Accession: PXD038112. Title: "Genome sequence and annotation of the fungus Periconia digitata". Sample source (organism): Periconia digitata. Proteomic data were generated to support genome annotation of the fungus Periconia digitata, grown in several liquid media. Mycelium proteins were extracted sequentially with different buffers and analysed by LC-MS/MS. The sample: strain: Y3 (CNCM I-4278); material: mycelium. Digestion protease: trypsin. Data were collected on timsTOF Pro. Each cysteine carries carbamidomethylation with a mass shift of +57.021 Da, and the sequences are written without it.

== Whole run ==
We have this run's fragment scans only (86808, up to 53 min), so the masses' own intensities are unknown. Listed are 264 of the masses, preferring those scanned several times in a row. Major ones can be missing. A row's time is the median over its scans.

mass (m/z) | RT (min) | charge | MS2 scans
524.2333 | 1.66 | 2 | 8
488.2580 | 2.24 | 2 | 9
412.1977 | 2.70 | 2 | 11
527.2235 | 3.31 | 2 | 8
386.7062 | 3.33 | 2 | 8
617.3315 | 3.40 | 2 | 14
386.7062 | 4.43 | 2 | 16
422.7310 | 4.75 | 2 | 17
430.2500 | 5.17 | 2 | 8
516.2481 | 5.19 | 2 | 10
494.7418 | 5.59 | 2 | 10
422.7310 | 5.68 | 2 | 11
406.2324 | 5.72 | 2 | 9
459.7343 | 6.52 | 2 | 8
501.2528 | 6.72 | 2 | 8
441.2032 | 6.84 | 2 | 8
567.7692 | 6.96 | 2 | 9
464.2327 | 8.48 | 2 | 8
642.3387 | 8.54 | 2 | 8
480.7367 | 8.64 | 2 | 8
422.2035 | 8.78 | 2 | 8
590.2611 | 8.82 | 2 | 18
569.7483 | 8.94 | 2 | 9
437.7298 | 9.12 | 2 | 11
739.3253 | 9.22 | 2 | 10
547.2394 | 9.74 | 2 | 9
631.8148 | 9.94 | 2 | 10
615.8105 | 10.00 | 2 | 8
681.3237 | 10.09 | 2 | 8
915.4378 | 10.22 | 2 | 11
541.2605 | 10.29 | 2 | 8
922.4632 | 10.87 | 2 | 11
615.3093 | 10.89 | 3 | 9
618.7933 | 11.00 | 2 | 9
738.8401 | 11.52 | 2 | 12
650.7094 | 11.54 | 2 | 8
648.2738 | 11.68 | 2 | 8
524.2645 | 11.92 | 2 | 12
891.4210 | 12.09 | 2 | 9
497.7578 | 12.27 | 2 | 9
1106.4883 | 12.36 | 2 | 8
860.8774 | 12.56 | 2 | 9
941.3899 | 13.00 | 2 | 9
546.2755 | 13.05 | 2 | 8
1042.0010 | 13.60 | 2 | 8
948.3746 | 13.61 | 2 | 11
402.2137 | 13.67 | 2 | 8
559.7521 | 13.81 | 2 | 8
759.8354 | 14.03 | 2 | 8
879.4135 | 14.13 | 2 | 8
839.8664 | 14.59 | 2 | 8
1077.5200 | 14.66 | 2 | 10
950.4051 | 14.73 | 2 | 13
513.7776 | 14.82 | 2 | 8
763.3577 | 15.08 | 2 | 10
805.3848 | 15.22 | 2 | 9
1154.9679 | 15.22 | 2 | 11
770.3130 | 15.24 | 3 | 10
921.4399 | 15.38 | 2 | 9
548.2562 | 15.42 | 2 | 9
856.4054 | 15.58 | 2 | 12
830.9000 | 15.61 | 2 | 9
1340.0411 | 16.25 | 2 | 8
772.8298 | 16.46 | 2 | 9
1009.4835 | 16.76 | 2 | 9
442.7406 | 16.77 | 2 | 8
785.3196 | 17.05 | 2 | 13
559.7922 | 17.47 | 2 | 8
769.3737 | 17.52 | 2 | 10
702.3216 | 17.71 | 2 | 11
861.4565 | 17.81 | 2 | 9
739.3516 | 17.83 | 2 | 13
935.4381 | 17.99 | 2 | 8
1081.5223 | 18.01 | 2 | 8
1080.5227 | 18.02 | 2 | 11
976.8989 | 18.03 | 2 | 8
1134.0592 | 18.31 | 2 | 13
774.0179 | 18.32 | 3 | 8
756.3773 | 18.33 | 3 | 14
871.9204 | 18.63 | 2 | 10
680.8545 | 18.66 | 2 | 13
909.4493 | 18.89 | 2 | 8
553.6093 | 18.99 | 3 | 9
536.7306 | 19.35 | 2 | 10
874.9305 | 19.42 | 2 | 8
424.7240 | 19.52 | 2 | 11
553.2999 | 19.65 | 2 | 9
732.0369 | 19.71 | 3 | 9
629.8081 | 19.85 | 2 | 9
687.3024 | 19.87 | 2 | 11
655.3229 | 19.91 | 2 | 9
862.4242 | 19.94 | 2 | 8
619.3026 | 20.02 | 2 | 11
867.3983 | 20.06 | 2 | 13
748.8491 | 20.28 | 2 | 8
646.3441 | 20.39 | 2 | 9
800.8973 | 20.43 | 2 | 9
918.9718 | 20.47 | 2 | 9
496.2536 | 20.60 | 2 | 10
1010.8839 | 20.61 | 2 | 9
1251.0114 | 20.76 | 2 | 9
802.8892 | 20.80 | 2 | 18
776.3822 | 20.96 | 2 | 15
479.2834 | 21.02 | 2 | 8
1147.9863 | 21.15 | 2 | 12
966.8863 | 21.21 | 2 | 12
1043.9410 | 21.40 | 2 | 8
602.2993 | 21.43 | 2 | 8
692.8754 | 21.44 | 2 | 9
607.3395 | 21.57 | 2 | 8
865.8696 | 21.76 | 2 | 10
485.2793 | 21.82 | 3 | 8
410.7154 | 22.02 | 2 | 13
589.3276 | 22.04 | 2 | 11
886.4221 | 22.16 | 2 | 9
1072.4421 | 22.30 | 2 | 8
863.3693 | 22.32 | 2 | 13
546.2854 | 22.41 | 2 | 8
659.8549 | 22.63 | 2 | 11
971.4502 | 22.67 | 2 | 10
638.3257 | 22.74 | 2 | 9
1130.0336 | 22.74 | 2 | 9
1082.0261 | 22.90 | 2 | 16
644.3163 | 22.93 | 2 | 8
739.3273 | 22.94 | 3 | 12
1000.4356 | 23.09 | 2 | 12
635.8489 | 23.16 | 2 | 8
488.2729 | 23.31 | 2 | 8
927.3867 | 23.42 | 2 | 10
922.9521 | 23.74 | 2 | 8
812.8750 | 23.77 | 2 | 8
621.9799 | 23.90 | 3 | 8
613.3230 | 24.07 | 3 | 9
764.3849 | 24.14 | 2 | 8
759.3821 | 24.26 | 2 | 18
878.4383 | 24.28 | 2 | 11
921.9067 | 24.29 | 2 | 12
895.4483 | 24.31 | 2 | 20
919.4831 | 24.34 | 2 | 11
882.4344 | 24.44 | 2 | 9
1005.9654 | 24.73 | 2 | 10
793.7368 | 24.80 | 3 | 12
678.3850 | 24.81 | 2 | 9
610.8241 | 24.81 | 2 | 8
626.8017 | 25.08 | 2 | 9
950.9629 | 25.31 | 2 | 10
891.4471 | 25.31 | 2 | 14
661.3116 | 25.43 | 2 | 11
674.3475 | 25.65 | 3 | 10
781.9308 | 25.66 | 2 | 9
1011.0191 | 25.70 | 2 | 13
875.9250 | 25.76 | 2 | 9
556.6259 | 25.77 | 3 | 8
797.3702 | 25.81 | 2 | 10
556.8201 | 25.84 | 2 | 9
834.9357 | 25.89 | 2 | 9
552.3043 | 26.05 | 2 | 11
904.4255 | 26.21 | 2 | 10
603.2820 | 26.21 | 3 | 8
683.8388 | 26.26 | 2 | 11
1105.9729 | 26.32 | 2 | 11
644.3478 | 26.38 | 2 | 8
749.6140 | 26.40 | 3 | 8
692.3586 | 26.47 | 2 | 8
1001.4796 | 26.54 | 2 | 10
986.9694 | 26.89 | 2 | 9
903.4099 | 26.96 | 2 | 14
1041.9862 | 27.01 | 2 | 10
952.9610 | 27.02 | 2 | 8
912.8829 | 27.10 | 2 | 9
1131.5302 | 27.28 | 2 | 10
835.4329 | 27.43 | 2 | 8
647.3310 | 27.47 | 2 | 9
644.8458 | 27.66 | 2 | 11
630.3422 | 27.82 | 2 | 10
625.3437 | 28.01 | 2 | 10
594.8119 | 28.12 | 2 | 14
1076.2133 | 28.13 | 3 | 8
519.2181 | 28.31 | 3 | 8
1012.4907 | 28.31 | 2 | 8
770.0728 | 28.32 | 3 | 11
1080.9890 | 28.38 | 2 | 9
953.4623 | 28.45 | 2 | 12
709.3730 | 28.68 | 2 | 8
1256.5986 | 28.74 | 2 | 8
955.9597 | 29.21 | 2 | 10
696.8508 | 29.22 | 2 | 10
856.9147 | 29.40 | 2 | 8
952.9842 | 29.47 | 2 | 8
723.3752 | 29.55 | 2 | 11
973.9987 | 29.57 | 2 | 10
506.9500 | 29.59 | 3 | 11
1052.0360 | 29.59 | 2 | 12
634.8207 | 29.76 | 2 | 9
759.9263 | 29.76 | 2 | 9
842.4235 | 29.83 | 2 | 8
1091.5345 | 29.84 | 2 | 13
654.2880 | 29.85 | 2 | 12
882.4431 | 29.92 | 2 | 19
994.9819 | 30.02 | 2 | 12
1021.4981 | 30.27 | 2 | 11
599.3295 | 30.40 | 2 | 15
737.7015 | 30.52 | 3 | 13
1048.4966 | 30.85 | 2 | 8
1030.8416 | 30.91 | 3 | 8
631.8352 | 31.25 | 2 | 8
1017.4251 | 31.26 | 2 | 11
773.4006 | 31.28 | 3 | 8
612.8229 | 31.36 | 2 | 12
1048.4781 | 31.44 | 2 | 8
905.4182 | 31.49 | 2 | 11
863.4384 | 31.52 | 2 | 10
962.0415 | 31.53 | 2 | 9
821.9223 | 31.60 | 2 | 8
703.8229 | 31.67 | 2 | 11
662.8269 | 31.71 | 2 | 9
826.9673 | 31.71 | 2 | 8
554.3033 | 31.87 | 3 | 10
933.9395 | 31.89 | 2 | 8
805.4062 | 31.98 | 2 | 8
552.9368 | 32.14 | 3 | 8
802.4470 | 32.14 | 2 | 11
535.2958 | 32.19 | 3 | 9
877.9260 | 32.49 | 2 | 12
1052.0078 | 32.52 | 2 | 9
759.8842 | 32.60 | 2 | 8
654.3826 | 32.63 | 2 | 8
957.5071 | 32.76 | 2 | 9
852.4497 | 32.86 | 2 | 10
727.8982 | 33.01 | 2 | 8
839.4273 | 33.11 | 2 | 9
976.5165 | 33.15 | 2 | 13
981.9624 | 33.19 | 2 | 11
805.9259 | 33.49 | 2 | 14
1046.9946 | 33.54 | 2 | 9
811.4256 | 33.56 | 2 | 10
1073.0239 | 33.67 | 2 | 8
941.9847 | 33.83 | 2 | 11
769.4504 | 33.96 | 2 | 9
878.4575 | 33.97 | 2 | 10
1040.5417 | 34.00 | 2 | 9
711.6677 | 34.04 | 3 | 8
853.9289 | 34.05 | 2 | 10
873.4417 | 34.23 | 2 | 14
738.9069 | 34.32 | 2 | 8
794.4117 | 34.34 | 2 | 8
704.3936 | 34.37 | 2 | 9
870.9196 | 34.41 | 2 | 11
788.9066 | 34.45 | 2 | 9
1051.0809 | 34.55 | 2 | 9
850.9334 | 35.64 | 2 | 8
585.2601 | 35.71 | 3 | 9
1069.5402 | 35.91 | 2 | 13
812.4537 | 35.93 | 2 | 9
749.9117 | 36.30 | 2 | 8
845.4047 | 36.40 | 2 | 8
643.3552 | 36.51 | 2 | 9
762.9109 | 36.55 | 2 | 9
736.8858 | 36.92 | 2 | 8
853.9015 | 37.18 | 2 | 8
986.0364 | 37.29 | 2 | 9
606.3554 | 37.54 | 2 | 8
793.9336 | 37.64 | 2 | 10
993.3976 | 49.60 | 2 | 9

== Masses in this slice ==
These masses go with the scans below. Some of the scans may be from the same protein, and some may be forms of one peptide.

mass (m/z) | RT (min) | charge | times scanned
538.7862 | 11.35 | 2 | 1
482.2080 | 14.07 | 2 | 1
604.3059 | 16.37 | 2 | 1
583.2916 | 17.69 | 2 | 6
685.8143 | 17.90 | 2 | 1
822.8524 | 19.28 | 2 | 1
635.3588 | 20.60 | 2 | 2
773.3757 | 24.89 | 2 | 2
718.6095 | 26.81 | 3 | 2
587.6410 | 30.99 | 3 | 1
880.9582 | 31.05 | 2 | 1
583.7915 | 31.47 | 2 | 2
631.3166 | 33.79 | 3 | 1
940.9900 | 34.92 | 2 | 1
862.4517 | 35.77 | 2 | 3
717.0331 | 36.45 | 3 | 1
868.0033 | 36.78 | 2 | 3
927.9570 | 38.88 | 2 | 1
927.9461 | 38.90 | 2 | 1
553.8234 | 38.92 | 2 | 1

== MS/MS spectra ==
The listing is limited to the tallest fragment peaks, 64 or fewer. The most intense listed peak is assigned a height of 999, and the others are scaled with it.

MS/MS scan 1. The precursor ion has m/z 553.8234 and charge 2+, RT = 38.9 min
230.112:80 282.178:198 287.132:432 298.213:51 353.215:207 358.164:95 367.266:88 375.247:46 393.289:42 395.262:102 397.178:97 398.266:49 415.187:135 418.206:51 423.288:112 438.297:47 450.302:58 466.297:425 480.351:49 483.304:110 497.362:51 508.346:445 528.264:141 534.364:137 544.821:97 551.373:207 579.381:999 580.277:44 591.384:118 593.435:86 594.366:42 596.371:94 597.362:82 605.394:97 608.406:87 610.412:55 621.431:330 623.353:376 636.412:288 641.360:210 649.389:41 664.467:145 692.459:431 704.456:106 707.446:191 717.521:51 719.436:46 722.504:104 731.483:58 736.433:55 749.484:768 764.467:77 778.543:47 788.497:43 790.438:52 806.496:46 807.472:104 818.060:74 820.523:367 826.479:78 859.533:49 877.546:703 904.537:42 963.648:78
Fragment assignments:
ion	m/z
y2+	230.112
y3+	287.132
y4+	358.164
y5+	415.187
y7+	641.360
b3+	282.178
b4+	353.215
b5+	466.297
b6+	579.381
b7+	692.459
b8+	749.484
b9+	820.523
b10+	877.546
b8-H2O+	731.483
b10-H2O+	859.533
a7+	664.467
precursor-H2O++	544.821
PIAL internal	395.262
PIALL internal	508.346
PIALLL internal	621.431
Peptide: APIALLLGAGPN
Match probability: 0.99
Source protein: Short-chain dehydrogenase (PDIGIT_LOCUS15267, A0A9W4XRY8)

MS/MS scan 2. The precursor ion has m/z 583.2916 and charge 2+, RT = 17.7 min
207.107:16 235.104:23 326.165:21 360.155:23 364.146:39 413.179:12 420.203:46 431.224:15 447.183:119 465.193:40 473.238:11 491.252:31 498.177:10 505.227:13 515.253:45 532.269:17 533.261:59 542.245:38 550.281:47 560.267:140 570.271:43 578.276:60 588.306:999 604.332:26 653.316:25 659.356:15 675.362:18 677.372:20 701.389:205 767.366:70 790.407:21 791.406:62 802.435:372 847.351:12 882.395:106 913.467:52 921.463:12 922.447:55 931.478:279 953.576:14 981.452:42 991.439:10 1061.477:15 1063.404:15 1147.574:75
Fragment assignments:
ion	m/z
y5+	491.252
y6+	588.306
y7+	701.389
y8+	802.435
y9+	931.478
b2+	235.104
b3+	364.146
b4+	465.193
b5+	578.276
y5-H2O+	473.238
y9-H2O+	913.467
b4-H2O+	447.183
b5-H2O+	560.267
a2+	207.107
a5+	550.281
Peptide: SFETLPASSAR
Match probability: 0.99
Source protein: Short-chain dehydrogenase (PDIGIT_LOCUS15267, A0A9W4XRY8)

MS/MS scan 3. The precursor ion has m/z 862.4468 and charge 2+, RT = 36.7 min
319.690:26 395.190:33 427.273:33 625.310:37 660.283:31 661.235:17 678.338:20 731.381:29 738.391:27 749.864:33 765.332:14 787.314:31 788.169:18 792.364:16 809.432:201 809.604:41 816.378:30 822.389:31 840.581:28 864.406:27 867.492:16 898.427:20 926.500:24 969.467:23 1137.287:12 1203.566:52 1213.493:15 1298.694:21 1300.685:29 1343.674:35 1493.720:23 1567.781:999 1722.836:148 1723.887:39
Fragment assignments:
ion	m/z
y5+	625.310
y6+	738.391
y7+	809.432
y11+	1298.694
y14+	1567.781
b8+	816.378
b9-NH3+	898.427
b10-NH3+	969.467
Peptide: GVPGDYNLVALDYISK
Match probability: 0.90
Source protein: Pyruvate decarboxylase (PDIGIT_LOCUS11556, A0A9W4UQC2)

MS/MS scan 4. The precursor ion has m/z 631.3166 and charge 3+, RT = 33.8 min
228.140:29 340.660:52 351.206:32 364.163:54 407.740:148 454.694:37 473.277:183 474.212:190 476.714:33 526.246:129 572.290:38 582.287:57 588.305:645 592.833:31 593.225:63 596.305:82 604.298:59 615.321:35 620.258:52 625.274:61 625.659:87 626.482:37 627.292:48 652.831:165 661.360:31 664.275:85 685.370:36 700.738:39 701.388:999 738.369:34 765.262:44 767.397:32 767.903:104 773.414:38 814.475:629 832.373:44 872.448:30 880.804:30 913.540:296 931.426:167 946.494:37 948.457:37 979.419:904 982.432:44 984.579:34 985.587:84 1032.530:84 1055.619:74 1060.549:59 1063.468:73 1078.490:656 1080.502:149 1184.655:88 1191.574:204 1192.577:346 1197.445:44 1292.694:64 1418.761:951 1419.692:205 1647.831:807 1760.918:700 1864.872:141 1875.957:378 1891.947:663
Fragment assignments:
ion	m/z
y4+	473.277
y5+	588.305
y6+	701.388
y7+	814.475
y7++	407.740
y8+	913.540
y9+	984.579
y10+	1055.619
y11+	1184.655
y11++	592.833
y12++	661.360
y13+	1418.761
y14++	767.397
y15+	1647.831
y16+	1760.918
b8++	454.694
b9+	979.419
b10+	1078.490
b11+	1191.574
b12++	652.831
b13+	1419.692
y16-NH3++	872.448
precursor+	1891.947
Peptide: MLNDPHEAAVLIDNAIR
Match probability: 0.99
Source protein: Pyruvate decarboxylase (PDIGIT_LOCUS11556, A0A9W4UQC2)

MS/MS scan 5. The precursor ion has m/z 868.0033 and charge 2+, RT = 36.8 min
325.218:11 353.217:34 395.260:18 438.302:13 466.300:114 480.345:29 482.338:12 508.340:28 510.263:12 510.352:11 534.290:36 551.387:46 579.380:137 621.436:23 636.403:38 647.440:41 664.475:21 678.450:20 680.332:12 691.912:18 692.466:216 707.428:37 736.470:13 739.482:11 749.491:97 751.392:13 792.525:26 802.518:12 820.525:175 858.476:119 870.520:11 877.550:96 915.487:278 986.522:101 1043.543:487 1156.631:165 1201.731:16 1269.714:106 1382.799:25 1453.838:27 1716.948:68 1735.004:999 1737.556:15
Relative to scan 1, the neutral mass is about 628.36 Da heavier. The peaks in common include scan 1's b4+, b5+, b6+, b7+, b8+, b9+ and b10+. Moved by the same mass: that scan's y2+ to 858.476 (y9+ here), y3+ to 915.487 (y10+ here), y4+ to 986.522 (y11+ here), y5+ to 1043.543 (y12+ here), y7+ to 1269.714 (y14+ here).
Fragment assignments:
ion	m/z
y6+	534.290
y9+	858.476
y10+	915.487
y11+	986.522
y12+	1043.543
y13+	1156.631
y14+	1269.714
y15+	1382.799
y15++	691.912
y16+	1453.838
b4+	353.217
b5+	466.300
b6+	579.380
b7+	692.466
b8+	749.491
b9+	820.525
b10+	877.550
b13+	1201.731
b9-H2O+	802.518
a6+	551.387
a7+	664.475
precursor+	1735.004
PIALLL internal	621.436
Peptide: APIALLLGAGPNIGASTAK
Match probability: 0.99
Source protein: Short-chain dehydrogenase (PDIGIT_LOCUS15267, A0A9W4XRY8)

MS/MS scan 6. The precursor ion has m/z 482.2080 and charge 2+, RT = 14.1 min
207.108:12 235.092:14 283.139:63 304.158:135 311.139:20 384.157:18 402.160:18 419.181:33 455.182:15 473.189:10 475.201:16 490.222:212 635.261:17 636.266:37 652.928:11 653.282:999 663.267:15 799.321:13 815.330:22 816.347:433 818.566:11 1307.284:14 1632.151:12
Fragment assignments:
ion	m/z
y2+	304.158
y3+	419.181
y4+	490.222
y5+	653.282
y6+	816.347
b2+	311.139
y3-NH3+	402.160
y4-NH3+	473.189
y5-NH3+	636.266
y6-NH3+	799.321
a2+	283.139
Peptide: FYYADER
Match probability: 0.99
Source protein: Short-chain dehydrogenase (PDIGIT_LOCUS15267, A0A9W4XRY8)

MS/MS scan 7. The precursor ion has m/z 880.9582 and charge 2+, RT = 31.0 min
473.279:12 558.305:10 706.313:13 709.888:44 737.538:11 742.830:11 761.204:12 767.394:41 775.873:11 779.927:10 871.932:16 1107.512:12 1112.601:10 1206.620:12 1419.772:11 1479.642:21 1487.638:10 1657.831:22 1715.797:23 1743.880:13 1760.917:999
Fragment assignments:
ion	m/z
y4+	473.279
y13++	709.888
y14++	767.394
b6+	706.313
Peptide: LNDPHEAAVLIDNAIR
Match probability: 0.85
Next best: none of these (0.15)
Source protein: Pyruvate decarboxylase (PDIGIT_LOCUS11556, A0A9W4UQC2)

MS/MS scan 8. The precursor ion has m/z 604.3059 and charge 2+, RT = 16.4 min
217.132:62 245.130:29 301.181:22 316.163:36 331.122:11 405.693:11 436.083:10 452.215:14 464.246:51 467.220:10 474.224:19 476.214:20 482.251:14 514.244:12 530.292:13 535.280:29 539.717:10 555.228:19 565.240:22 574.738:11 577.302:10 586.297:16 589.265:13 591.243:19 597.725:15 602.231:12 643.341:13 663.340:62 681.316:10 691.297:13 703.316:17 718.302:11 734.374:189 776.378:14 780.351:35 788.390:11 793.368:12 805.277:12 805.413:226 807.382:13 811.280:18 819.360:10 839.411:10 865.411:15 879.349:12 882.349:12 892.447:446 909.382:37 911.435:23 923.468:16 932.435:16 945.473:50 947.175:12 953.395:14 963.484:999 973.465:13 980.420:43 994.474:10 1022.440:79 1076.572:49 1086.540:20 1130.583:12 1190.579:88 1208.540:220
Fragment assignments:
ion	m/z
y3+	301.181
y4+	464.246
y5+	535.280
y6+	663.340
y7+	734.374
y8+	805.413
y9+	892.447
y10+	963.484
y10++	482.251
y11+	1076.572
b2+	245.130
b3+	316.163
y8-NH3+	788.390
y10-H2O+	945.473
a2+	217.132
Peptide: MIASAAQAYGPK
Match probability: 0.99
Source protein: Short-chain dehydrogenase (PDIGIT_LOCUS15267, A0A9W4XRY8)

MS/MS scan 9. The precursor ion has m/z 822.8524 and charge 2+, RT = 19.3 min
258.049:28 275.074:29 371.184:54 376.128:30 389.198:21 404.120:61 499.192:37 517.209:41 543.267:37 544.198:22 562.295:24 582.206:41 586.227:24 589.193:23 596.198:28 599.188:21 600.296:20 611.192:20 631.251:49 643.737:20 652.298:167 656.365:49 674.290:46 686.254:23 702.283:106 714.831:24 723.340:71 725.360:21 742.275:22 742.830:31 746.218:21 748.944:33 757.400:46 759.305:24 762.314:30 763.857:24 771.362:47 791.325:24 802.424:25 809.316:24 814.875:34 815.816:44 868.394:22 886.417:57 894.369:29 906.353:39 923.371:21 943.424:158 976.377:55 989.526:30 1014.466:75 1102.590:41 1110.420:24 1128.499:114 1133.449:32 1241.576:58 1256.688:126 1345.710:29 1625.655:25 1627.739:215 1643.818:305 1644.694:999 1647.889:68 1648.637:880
Fragment assignments:
ion	m/z
y6+	652.298
y7+	723.340
y8+	886.417
y9+	943.424
y10+	1014.466
y11+	1128.499
y12+	1241.576
y14++	742.830
b2+	275.074
b3+	404.120
b4+	517.209
b5+	631.251
b6+	702.283
b7+	759.305
y8-H2O+	868.394
b2-NH3+	258.049
b4-H2O+	499.192
b7-NH3+	742.275
b9-NH3+	976.377
a3+	376.128
a6+	674.290
precursor+	1644.694
Peptide: CNELNAGYAADGYAR
Match probability: 0.99
Source protein: Pyruvate decarboxylase (PDIGIT_LOCUS11556, A0A9W4UQC2)

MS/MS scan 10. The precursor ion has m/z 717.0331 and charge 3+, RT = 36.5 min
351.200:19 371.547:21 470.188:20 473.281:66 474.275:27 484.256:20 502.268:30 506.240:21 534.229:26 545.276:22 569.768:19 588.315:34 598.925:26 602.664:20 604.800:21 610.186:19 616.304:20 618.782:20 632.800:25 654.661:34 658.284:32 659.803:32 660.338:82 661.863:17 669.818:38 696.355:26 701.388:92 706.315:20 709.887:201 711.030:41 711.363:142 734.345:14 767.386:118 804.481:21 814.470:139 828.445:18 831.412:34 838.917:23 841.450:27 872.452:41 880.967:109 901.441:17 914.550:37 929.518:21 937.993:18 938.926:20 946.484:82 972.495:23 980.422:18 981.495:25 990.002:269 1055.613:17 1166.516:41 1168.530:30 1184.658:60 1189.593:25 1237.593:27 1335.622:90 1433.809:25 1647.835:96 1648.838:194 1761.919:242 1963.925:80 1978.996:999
Relative to scan 4, this peptide measures about 257.15 Da heavier. The peaks in common include scan 4's y4+, y5+, y6+, y7+, y10+, y11+ and y15+. Moved by the same mass: scan 4's b10+ to 1335.622 (b13+ here).
Fragment assignments:
ion	m/z
y4+	473.281
y5+	588.315
y6+	701.388
y6++	351.200
y7+	814.470
y10+	1055.613
y11+	1184.658
y13++	709.887
y15+	1647.835
y16++	880.967
y17++	946.484
y18+	1978.996
y18++	990.002
y18+++	660.338
b5+	502.268
b6+	616.304
b12++	618.782
b13+	1335.622
b16++	838.917
y16-NH3++	872.452
y18-NH3++	981.495
b5-H2O+	484.256
b13-NH3++	659.803
a5+	474.275
precursor-H2O+++	711.030
precursor-NH3+++	711.363
Peptide: AVSMLNDPHEAAVLIDNAIR
Match probability: 0.99
Source protein: Pyruvate decarboxylase (PDIGIT_LOCUS11556, A0A9W4UQC2)

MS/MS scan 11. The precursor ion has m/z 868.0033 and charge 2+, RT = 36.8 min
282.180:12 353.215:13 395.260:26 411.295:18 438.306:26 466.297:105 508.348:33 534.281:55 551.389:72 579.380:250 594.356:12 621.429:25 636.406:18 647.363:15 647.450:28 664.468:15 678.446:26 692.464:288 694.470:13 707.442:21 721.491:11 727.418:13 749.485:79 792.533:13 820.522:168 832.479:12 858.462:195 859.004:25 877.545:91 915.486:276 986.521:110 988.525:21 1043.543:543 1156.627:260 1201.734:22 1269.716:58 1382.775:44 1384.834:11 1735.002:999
Same precursor as scan 5 and at about the same time. Recurring here: scan 5's y6+, y9+, y10+, y11+, y12+, y13+, y14+ and y15+.
Fragment assignments:
ion	m/z
y6+	534.281
y7+	647.363
y9+	858.462
y10+	915.486
y11+	986.521
y12+	1043.543
y13+	1156.627
y14+	1269.716
y15+	1382.775
y16++	727.418
y18++	832.479
b3+	282.180
b4+	353.215
b5+	466.297
b6+	579.380
b7+	692.464
b8+	749.485
b9+	820.522
b10+	877.545
b13+	1201.734
a5+	438.306
a6+	551.389
a7+	664.468
a8+	721.491
a9+	792.533
precursor-H2O++	859.004
precursor+	1735.002
PIAL internal	395.260
IALL internal	411.295
PIALL internal	508.348
PIALLL internal	621.429
Peptide: APIALLLGAGPNIGASTAK
Match probability: 0.99
Source protein: Short-chain dehydrogenase (PDIGIT_LOCUS15267, A0A9W4XRY8)

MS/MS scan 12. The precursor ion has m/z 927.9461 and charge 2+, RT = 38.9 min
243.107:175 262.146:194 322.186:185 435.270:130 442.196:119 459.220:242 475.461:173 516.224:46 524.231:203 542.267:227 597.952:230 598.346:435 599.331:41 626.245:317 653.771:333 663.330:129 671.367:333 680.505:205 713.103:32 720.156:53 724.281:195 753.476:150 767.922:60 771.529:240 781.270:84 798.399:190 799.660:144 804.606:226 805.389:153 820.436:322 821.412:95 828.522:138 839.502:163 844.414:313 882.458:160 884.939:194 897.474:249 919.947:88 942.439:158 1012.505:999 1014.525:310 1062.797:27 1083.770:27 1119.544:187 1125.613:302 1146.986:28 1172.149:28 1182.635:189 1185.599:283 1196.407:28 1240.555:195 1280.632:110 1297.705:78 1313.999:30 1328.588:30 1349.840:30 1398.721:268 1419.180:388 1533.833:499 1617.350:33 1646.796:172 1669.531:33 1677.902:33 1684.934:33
Fragment assignments:
ion	m/z
y2+	322.186
y3+	435.270
y4+	598.346
y6+	798.399
y7+	897.474
y8+	1012.505
y9+	1125.613
y10+	1182.635
y14++	820.436
b12-NH3+	1240.555
Peptide: SQELTNGIDVAEYLFR
Match probability: 0.90
Source protein: Pyruvate decarboxylase (PDIGIT_LOCUS11556, A0A9W4UQC2)

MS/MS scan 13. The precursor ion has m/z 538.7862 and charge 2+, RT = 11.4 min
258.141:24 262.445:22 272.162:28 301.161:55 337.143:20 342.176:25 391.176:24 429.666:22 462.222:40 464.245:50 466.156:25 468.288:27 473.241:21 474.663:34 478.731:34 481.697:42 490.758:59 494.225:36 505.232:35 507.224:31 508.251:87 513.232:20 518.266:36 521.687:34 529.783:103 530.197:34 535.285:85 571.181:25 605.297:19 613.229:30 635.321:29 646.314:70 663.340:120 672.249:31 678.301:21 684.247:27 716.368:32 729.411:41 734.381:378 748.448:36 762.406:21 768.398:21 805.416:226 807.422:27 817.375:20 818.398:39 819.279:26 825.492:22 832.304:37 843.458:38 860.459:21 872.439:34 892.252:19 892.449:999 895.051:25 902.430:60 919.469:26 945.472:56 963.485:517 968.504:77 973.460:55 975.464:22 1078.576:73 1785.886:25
Against scan 8, this peptide measures about 131.04 Da lighter. Recurring here: that scan's y4+, y5+, y6+, y7+, y8+, y9+ and y10+.
Fragment assignments:
ion	m/z
y4+	464.245
y5+	535.285
y6+	663.340
y7+	734.381
y8+	805.416
y9+	892.449
y10+	963.485
b3+	272.162
y6-NH3+	646.314
y10-H2O+	945.472
y10-H2O++	473.241
precursor-H2O++	529.783
AAQA internal	342.176
Peptide: IASAAQAYGPK
Match probability: 0.99
Source protein: Short-chain dehydrogenase (PDIGIT_LOCUS15267, A0A9W4XRY8)

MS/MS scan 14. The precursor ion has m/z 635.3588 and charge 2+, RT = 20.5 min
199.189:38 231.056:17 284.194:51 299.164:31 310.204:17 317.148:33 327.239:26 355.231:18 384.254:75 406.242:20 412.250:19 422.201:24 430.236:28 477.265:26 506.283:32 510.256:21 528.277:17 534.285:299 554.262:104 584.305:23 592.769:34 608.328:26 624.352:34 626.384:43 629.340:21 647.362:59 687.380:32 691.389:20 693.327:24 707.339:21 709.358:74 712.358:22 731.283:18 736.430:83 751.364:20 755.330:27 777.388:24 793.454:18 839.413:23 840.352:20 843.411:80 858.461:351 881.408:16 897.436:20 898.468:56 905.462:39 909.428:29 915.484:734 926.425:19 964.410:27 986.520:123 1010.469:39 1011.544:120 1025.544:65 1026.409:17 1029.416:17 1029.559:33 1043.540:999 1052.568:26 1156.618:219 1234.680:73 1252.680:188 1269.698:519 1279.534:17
Relative to scan 5, the neutral mass is about 465.29 Da lighter. The peaks in common include scan 5's y6+, y9+, y10+, y11+, y12+ and y13+. Shifted by that mass: that scan's b8+ to 284.194 (b3+ here), b9+ to 355.231 (b4+ here), b10+ to 412.250 (b5+ here), b13+ to 736.430 (b8+ here).
Fragment assignments:
ion	m/z
y5+	477.265
y6+	534.285
y7+	647.362
y9+	858.461
y10+	915.484
y11+	986.520
y12+	1043.540
y13+	1156.618
b3+	284.194
b4+	355.231
b5+	412.250
b8+	736.430
b9+	793.454
b12+	1052.568
a4+	327.239
Peptide: LLGAGPNIGASTAK
Match probability: 0.99
Source protein: Short-chain dehydrogenase (PDIGIT_LOCUS15267, A0A9W4XRY8)

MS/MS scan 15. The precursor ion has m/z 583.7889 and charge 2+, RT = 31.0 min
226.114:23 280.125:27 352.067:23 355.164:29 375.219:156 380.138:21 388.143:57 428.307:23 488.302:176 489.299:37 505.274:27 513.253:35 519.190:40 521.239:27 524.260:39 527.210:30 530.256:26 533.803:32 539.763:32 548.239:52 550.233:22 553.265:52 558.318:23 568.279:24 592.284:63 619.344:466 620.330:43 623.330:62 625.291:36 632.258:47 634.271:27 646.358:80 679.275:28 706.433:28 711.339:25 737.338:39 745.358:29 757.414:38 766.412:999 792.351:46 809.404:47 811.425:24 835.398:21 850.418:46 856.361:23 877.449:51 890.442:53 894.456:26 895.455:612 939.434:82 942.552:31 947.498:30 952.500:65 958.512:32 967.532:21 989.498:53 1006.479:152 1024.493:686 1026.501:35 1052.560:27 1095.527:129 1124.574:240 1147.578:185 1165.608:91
Fragment assignments:
ion	m/z
y3+	375.219
y4+	488.302
y5+	619.344
y6+	766.412
y7+	895.455
y8+	1024.493
y9+	1095.527
b5+	548.239
b6+	679.275
b7+	792.351
y7-H2O+	877.449
y8-H2O+	1006.479
y9-NH3++	539.763
EFML internal	521.239
Peptide: AAEEFMLLDK
Match probability: 0.99
Source protein: Pre-mRNA-processing factor 39 (PDIGIT_LOCUS14826, A0A9W4USP9)

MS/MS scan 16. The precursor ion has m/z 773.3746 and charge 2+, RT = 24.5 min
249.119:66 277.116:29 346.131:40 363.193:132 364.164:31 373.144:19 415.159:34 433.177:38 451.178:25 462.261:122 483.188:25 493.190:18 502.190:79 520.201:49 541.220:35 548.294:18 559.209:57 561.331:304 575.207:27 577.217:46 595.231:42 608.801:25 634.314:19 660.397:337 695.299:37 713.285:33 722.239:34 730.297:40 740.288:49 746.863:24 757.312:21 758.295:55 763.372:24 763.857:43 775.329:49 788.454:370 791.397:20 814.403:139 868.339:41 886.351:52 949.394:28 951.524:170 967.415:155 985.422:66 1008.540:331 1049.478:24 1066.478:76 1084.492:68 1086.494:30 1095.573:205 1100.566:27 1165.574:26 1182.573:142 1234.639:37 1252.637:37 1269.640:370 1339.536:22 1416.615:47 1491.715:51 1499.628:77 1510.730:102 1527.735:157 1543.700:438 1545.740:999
Fragment assignments:
ion	m/z
y3+	363.193
y4+	462.261
y5+	561.331
y6+	660.397
y7+	788.454
y8+	951.524
y9+	1008.540
y10+	1095.573
y10++	548.294
y12+	1269.640
b2+	277.116
b4+	451.178
b6+	595.231
b7+	758.295
b8+	886.351
b9+	985.422
b10+	1084.492
y11-NH3+	1165.574
b3-H2O+	346.131
b4-H2O+	433.177
b5-H2O+	520.201
b6-H2O+	577.217
b7-H2O+	740.288
b8-H2O+	868.339
b9-H2O+	967.415
b10-H2O+	1066.478
a2+	249.119
a7+	730.297
precursor+	1545.740
Peptide: EFSSSGYQVVVTSR
Match probability: 0.99
Source protein: Short-chain dehydrogenase (PDIGIT_LOCUS15267, A0A9W4XRY8)

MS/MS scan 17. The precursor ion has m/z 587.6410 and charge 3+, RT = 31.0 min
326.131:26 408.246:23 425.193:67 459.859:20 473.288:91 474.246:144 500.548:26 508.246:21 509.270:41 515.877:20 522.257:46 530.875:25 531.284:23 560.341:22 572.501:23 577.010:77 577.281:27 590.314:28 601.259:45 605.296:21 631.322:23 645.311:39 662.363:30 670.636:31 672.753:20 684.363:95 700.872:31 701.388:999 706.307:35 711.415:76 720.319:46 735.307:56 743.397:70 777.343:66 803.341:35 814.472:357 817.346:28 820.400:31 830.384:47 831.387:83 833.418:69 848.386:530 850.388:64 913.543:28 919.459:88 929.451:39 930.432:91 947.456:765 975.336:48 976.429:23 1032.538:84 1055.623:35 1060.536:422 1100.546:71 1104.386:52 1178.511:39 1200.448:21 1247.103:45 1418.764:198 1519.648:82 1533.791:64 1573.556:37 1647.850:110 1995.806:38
Relative to scan 4, this peptide measures about 131.03 Da lighter. Shared peaks include that scan's y4+, y6+, y7+, y8+, y10+, y13+ and y15+. Shifted by that mass: scan 4's b9+ to 848.386 (b8+ here), b10+ to 947.456 (b9+ here), b11+ to 1060.536 (b10+ here).
Fragment assignments:
ion	m/z
y4+	473.288
y6+	701.388
y7+	814.472
y8+	913.543
y10+	1055.623
y13+	1418.764
y14+	1533.791
y15+	1647.850
b5+	577.281
b6+	706.307
b7+	777.343
b8+	848.386
b9+	947.456
b10+	1060.536
y6-NH3+	684.363
y13-H2O++	700.872
b3-NH3+	326.131
b8-H2O+	830.384
b9-H2O+	929.451
b9-NH3+	930.432
b10-NH3++	522.257
a9+	919.459
a10+	1032.538
Peptide: LNDPHEAAVLIDNAIR
Match probability: 0.99
Source protein: Pyruvate decarboxylase (PDIGIT_LOCUS11556, A0A9W4UQC2)

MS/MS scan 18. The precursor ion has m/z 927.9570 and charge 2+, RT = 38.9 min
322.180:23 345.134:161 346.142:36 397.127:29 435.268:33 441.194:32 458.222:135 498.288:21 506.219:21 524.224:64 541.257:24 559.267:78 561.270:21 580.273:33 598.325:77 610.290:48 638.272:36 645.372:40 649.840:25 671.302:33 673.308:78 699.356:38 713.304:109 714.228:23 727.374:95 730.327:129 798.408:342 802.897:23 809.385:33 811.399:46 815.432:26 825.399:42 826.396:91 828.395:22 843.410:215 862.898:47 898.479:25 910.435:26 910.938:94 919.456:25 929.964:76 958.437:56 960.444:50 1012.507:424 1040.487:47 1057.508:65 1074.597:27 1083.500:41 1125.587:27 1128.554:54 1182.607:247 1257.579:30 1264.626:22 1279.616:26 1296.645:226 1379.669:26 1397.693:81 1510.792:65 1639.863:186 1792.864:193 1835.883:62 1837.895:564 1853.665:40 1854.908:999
The same precursor as scan 12 and at about the same time. Recurring here: scan 12's y2+, y3+, y6+ and y8+.
Fragment assignments:
ion	m/z
y2+	322.180
y3+	435.268
y4+	598.325
y5+	727.374
y6+	798.408
y8+	1012.507
y9+	1125.587
y10+	1182.607
y11+	1296.645
y12+	1397.693
y12++	699.356
y13+	1510.792
b3+	345.134
b4+	458.222
b5+	559.267
b6+	673.308
b7+	730.327
b8+	843.410
b9+	958.437
b10+	1057.508
b11+	1128.554
b12+	1257.579
y11-NH3+	1279.616
y12-H2O+	1379.669
y14-H2O++	811.399
b4-NH3+	441.194
b5-H2O+	541.257
b7-NH3+	713.304
b8-H2O+	825.399
b8-NH3+	826.396
b10-NH3+	1040.487
precursor-NH3++	919.456
precursor+	1854.908
Peptide: SQELTNGIDVAEYLFR
Match probability: 0.99
Source protein: Pyruvate decarboxylase (PDIGIT_LOCUS11556, A0A9W4UQC2)

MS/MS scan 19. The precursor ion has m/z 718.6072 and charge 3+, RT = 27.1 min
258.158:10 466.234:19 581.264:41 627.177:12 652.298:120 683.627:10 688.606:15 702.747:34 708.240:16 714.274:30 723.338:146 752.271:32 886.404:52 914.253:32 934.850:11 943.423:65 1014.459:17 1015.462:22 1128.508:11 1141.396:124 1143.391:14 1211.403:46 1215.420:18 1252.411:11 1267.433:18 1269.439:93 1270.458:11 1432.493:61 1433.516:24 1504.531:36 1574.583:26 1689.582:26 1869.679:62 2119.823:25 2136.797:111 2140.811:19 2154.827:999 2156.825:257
Relative to scan 9, this peptide measures about 509.11 Da heavier. Shared peaks include that scan's y6+, y7+, y8+, y9+, y10+ and y11+. Moved by the same mass: scan 9's b6+ to 1211.403 (b10+ here).
Fragment assignments:
ion	m/z
y4+	466.234
y5+	581.264
y6+	652.298
y7+	723.338
y8+	886.404
y9+	943.423
y10+	1014.459
y11+	1128.508
y17++	934.850
b10+	1211.403
b6-NH3+	714.274
a2+	258.158
y10+ isotope	1015.462
Peptide: WVGNCNELNAGYAADGYAR, carrying an iron(III) ion in place of three protons (+52.911 Da) at an undetermined site
Match probability: 0.90
Source protein: Pyruvate decarboxylase (PDIGIT_LOCUS11556, A0A9W4UQC2)

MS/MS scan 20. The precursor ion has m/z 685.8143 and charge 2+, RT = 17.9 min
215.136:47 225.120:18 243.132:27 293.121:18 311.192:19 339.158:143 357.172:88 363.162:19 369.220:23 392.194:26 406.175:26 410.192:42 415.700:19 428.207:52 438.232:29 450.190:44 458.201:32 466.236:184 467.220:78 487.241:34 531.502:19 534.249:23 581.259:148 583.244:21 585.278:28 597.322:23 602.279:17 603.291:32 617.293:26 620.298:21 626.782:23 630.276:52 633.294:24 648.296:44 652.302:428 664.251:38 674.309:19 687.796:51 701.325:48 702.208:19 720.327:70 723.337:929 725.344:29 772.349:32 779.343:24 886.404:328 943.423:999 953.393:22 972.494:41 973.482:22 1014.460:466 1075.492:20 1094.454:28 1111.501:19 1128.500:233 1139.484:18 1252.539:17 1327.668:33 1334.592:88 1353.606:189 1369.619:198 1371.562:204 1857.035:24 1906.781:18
Relative to scan 9, this peptide measures about 274.08 Da lighter. Shared peaks include scan 9's y6+, y7+, y8+, y9+, y10+ and y11+. Shifted by that mass: that scan's b4+ to 243.132 (b2+ here), b5+ to 357.172 (b3+ here), b6+ to 428.207 (b4+ here).
Fragment assignments:
ion	m/z
y4+	466.236
y5+	581.259
y6+	652.302
y7+	723.337
y8+	886.404
y9+	943.423
y10+	1014.460
y11+	1128.500
b2+	243.132
b3+	357.172
b4+	428.207
b6+	648.296
y3-NH3+	392.194
b2-H2O+	225.120
b3-H2O+	339.158
b5-H2O+	467.220
b6-H2O+	630.276
b7-H2O+	701.325
b8-H2O+	772.349
a2+	215.136
a6+	620.298
AGYA internal	363.162
Peptide: ELNAGYAADGYAR
Match probability: 0.99
Source protein: Pyruvate decarboxylase (PDIGIT_LOCUS11556, A0A9W4UQC2)

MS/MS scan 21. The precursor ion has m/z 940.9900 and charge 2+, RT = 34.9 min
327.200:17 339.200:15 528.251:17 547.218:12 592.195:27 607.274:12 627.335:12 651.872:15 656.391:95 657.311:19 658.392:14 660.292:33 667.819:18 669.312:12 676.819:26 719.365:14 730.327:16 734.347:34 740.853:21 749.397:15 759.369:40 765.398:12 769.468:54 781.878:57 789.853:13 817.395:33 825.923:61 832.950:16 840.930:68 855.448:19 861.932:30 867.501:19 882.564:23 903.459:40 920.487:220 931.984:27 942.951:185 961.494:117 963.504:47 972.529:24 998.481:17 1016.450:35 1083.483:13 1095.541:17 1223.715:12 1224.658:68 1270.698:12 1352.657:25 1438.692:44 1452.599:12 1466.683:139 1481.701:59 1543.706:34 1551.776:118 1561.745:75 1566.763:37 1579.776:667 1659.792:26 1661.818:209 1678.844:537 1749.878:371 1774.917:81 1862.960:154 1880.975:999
Fragment assignments:
ion	m/z
y9+	961.494
b7+	627.335
b10+	920.487
b14+	1352.657
b15+	1466.683
b16+	1579.776
b17+	1678.844
b18+	1749.878
b10-NH3+	903.459
b14-H2O++	667.819
b16-NH3++	781.878
b17-NH3+	1661.818
a15+	1438.692
a16+	1551.776
precursor-H2O++	931.984
precursor+	1880.975
NLV internal	327.200
PGDYNL internal	660.292
Peptide: QVGVGSVHGVPGDYNLVAL
Match probability: 0.90
Source protein: Pyruvate decarboxylase (PDIGIT_LOCUS11556, A0A9W4UQC2)

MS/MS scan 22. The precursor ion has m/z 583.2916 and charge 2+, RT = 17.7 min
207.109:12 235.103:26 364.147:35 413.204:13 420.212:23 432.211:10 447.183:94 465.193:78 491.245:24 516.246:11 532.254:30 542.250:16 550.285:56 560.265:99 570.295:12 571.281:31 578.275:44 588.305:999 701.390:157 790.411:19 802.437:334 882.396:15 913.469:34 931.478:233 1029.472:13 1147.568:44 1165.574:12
Same precursor as scan 2 and at about the same time. The peaks in common include that scan's b3+, b4+, b5+, y5+, y6+, y7+, y8+ and y9+.
Fragment assignments:
ion	m/z
y4+	420.212
y5+	491.245
y6+	588.305
y7+	701.390
y8+	802.437
y9+	931.478
b2+	235.103
b3+	364.147
b4+	465.193
b5+	578.275
y6-H2O+	570.295
y6-NH3+	571.281
y9-H2O+	913.469
b4-H2O+	447.183
b5-H2O+	560.265
a2+	207.109
a5+	550.285
precursor+	1165.574
Peptide: SFETLPASSAR
Match probability: 0.99
Source protein: Short-chain dehydrogenase (PDIGIT_LOCUS15267, A0A9W4XRY8)

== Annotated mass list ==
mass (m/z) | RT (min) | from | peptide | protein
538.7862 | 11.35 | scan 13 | IASAAQAYGPK | Short-chain dehydrogenase (A0A9W4XRY8)
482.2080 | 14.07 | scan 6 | FYYADER | Short-chain dehydrogenase (A0A9W4XRY8)
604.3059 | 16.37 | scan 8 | MIASAAQAYGPK | Short-chain dehydrogenase (A0A9W4XRY8)
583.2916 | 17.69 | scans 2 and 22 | SFETLPASSAR | Short-chain dehydrogenase (A0A9W4XRY8)
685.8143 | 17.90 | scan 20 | ELNAGYAADGYAR | Pyruvate decarboxylase (A0A9W4UQC2)
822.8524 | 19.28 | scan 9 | CNELNAGYAADGYAR | Pyruvate decarboxylase (A0A9W4UQC2)
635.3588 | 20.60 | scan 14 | LLGAGPNIGASTAK | Short-chain dehydrogenase (A0A9W4XRY8)
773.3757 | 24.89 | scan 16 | EFSSSGYQVVVTSR | Short-chain dehydrogenase (A0A9W4XRY8)
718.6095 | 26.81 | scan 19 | WVGNCNELNAGYAADGYAR, carrying an iron(III) ion in place of three protons (+52.911 Da) at an undetermined site | Pyruvate decarboxylase (A0A9W4UQC2)
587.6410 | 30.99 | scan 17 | LNDPHEAAVLIDNAIR | Pyruvate decarboxylase (A0A9W4UQC2)
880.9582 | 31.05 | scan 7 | LNDPHEAAVLIDNAIR | Pyruvate decarboxylase (A0A9W4UQC2)
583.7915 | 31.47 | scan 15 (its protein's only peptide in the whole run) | AAEEFMLLDK | Pre-mRNA-processing factor 39 (A0A9W4USP9) (rests on one peptide)
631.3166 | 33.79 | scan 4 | MLNDPHEAAVLIDNAIR | Pyruvate decarboxylase (A0A9W4UQC2)
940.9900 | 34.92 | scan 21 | QVGVGSVHGVPGDYNLVAL | Pyruvate decarboxylase (A0A9W4UQC2)
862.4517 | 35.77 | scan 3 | GVPGDYNLVALDYISK | Pyruvate decarboxylase (A0A9W4UQC2)
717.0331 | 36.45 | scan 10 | AVSMLNDPHEAAVLIDNAIR | Pyruvate decarboxylase (A0A9W4UQC2)
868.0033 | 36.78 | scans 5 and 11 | APIALLLGAGPNIGASTAK | Short-chain dehydrogenase (A0A9W4XRY8)
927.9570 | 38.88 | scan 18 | SQELTNGIDVAEYLFR | Pyruvate decarboxylase (A0A9W4UQC2)
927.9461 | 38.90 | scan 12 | SQELTNGIDVAEYLFR | Pyruvate decarboxylase (A0A9W4UQC2)
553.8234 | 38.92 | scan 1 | APIALLLGAGPN | Short-chain dehydrogenase (A0A9W4XRY8)

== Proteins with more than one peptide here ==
- Scans 1, 2, 5, 6, 8, 11, 13, 14, 16 and 22: 8 peptides of Short-chain dehydrogenase (PDIGIT_LOCUS15267, A0A9W4XRY8). These scans cover residues 2-34, 118-128, 158-169 and 173-179 of its 232 residues.
- Scans 3, 4, 7, 9, 10, 12, 17, 18, 19, 20 and 21: 9 peptides of Pyruvate decarboxylase (PDIGIT_LOCUS11556, A0A9W4UQC2). These scans cover residues 7-22, 26-49, 54-72 and 144-163 of its 574 residues.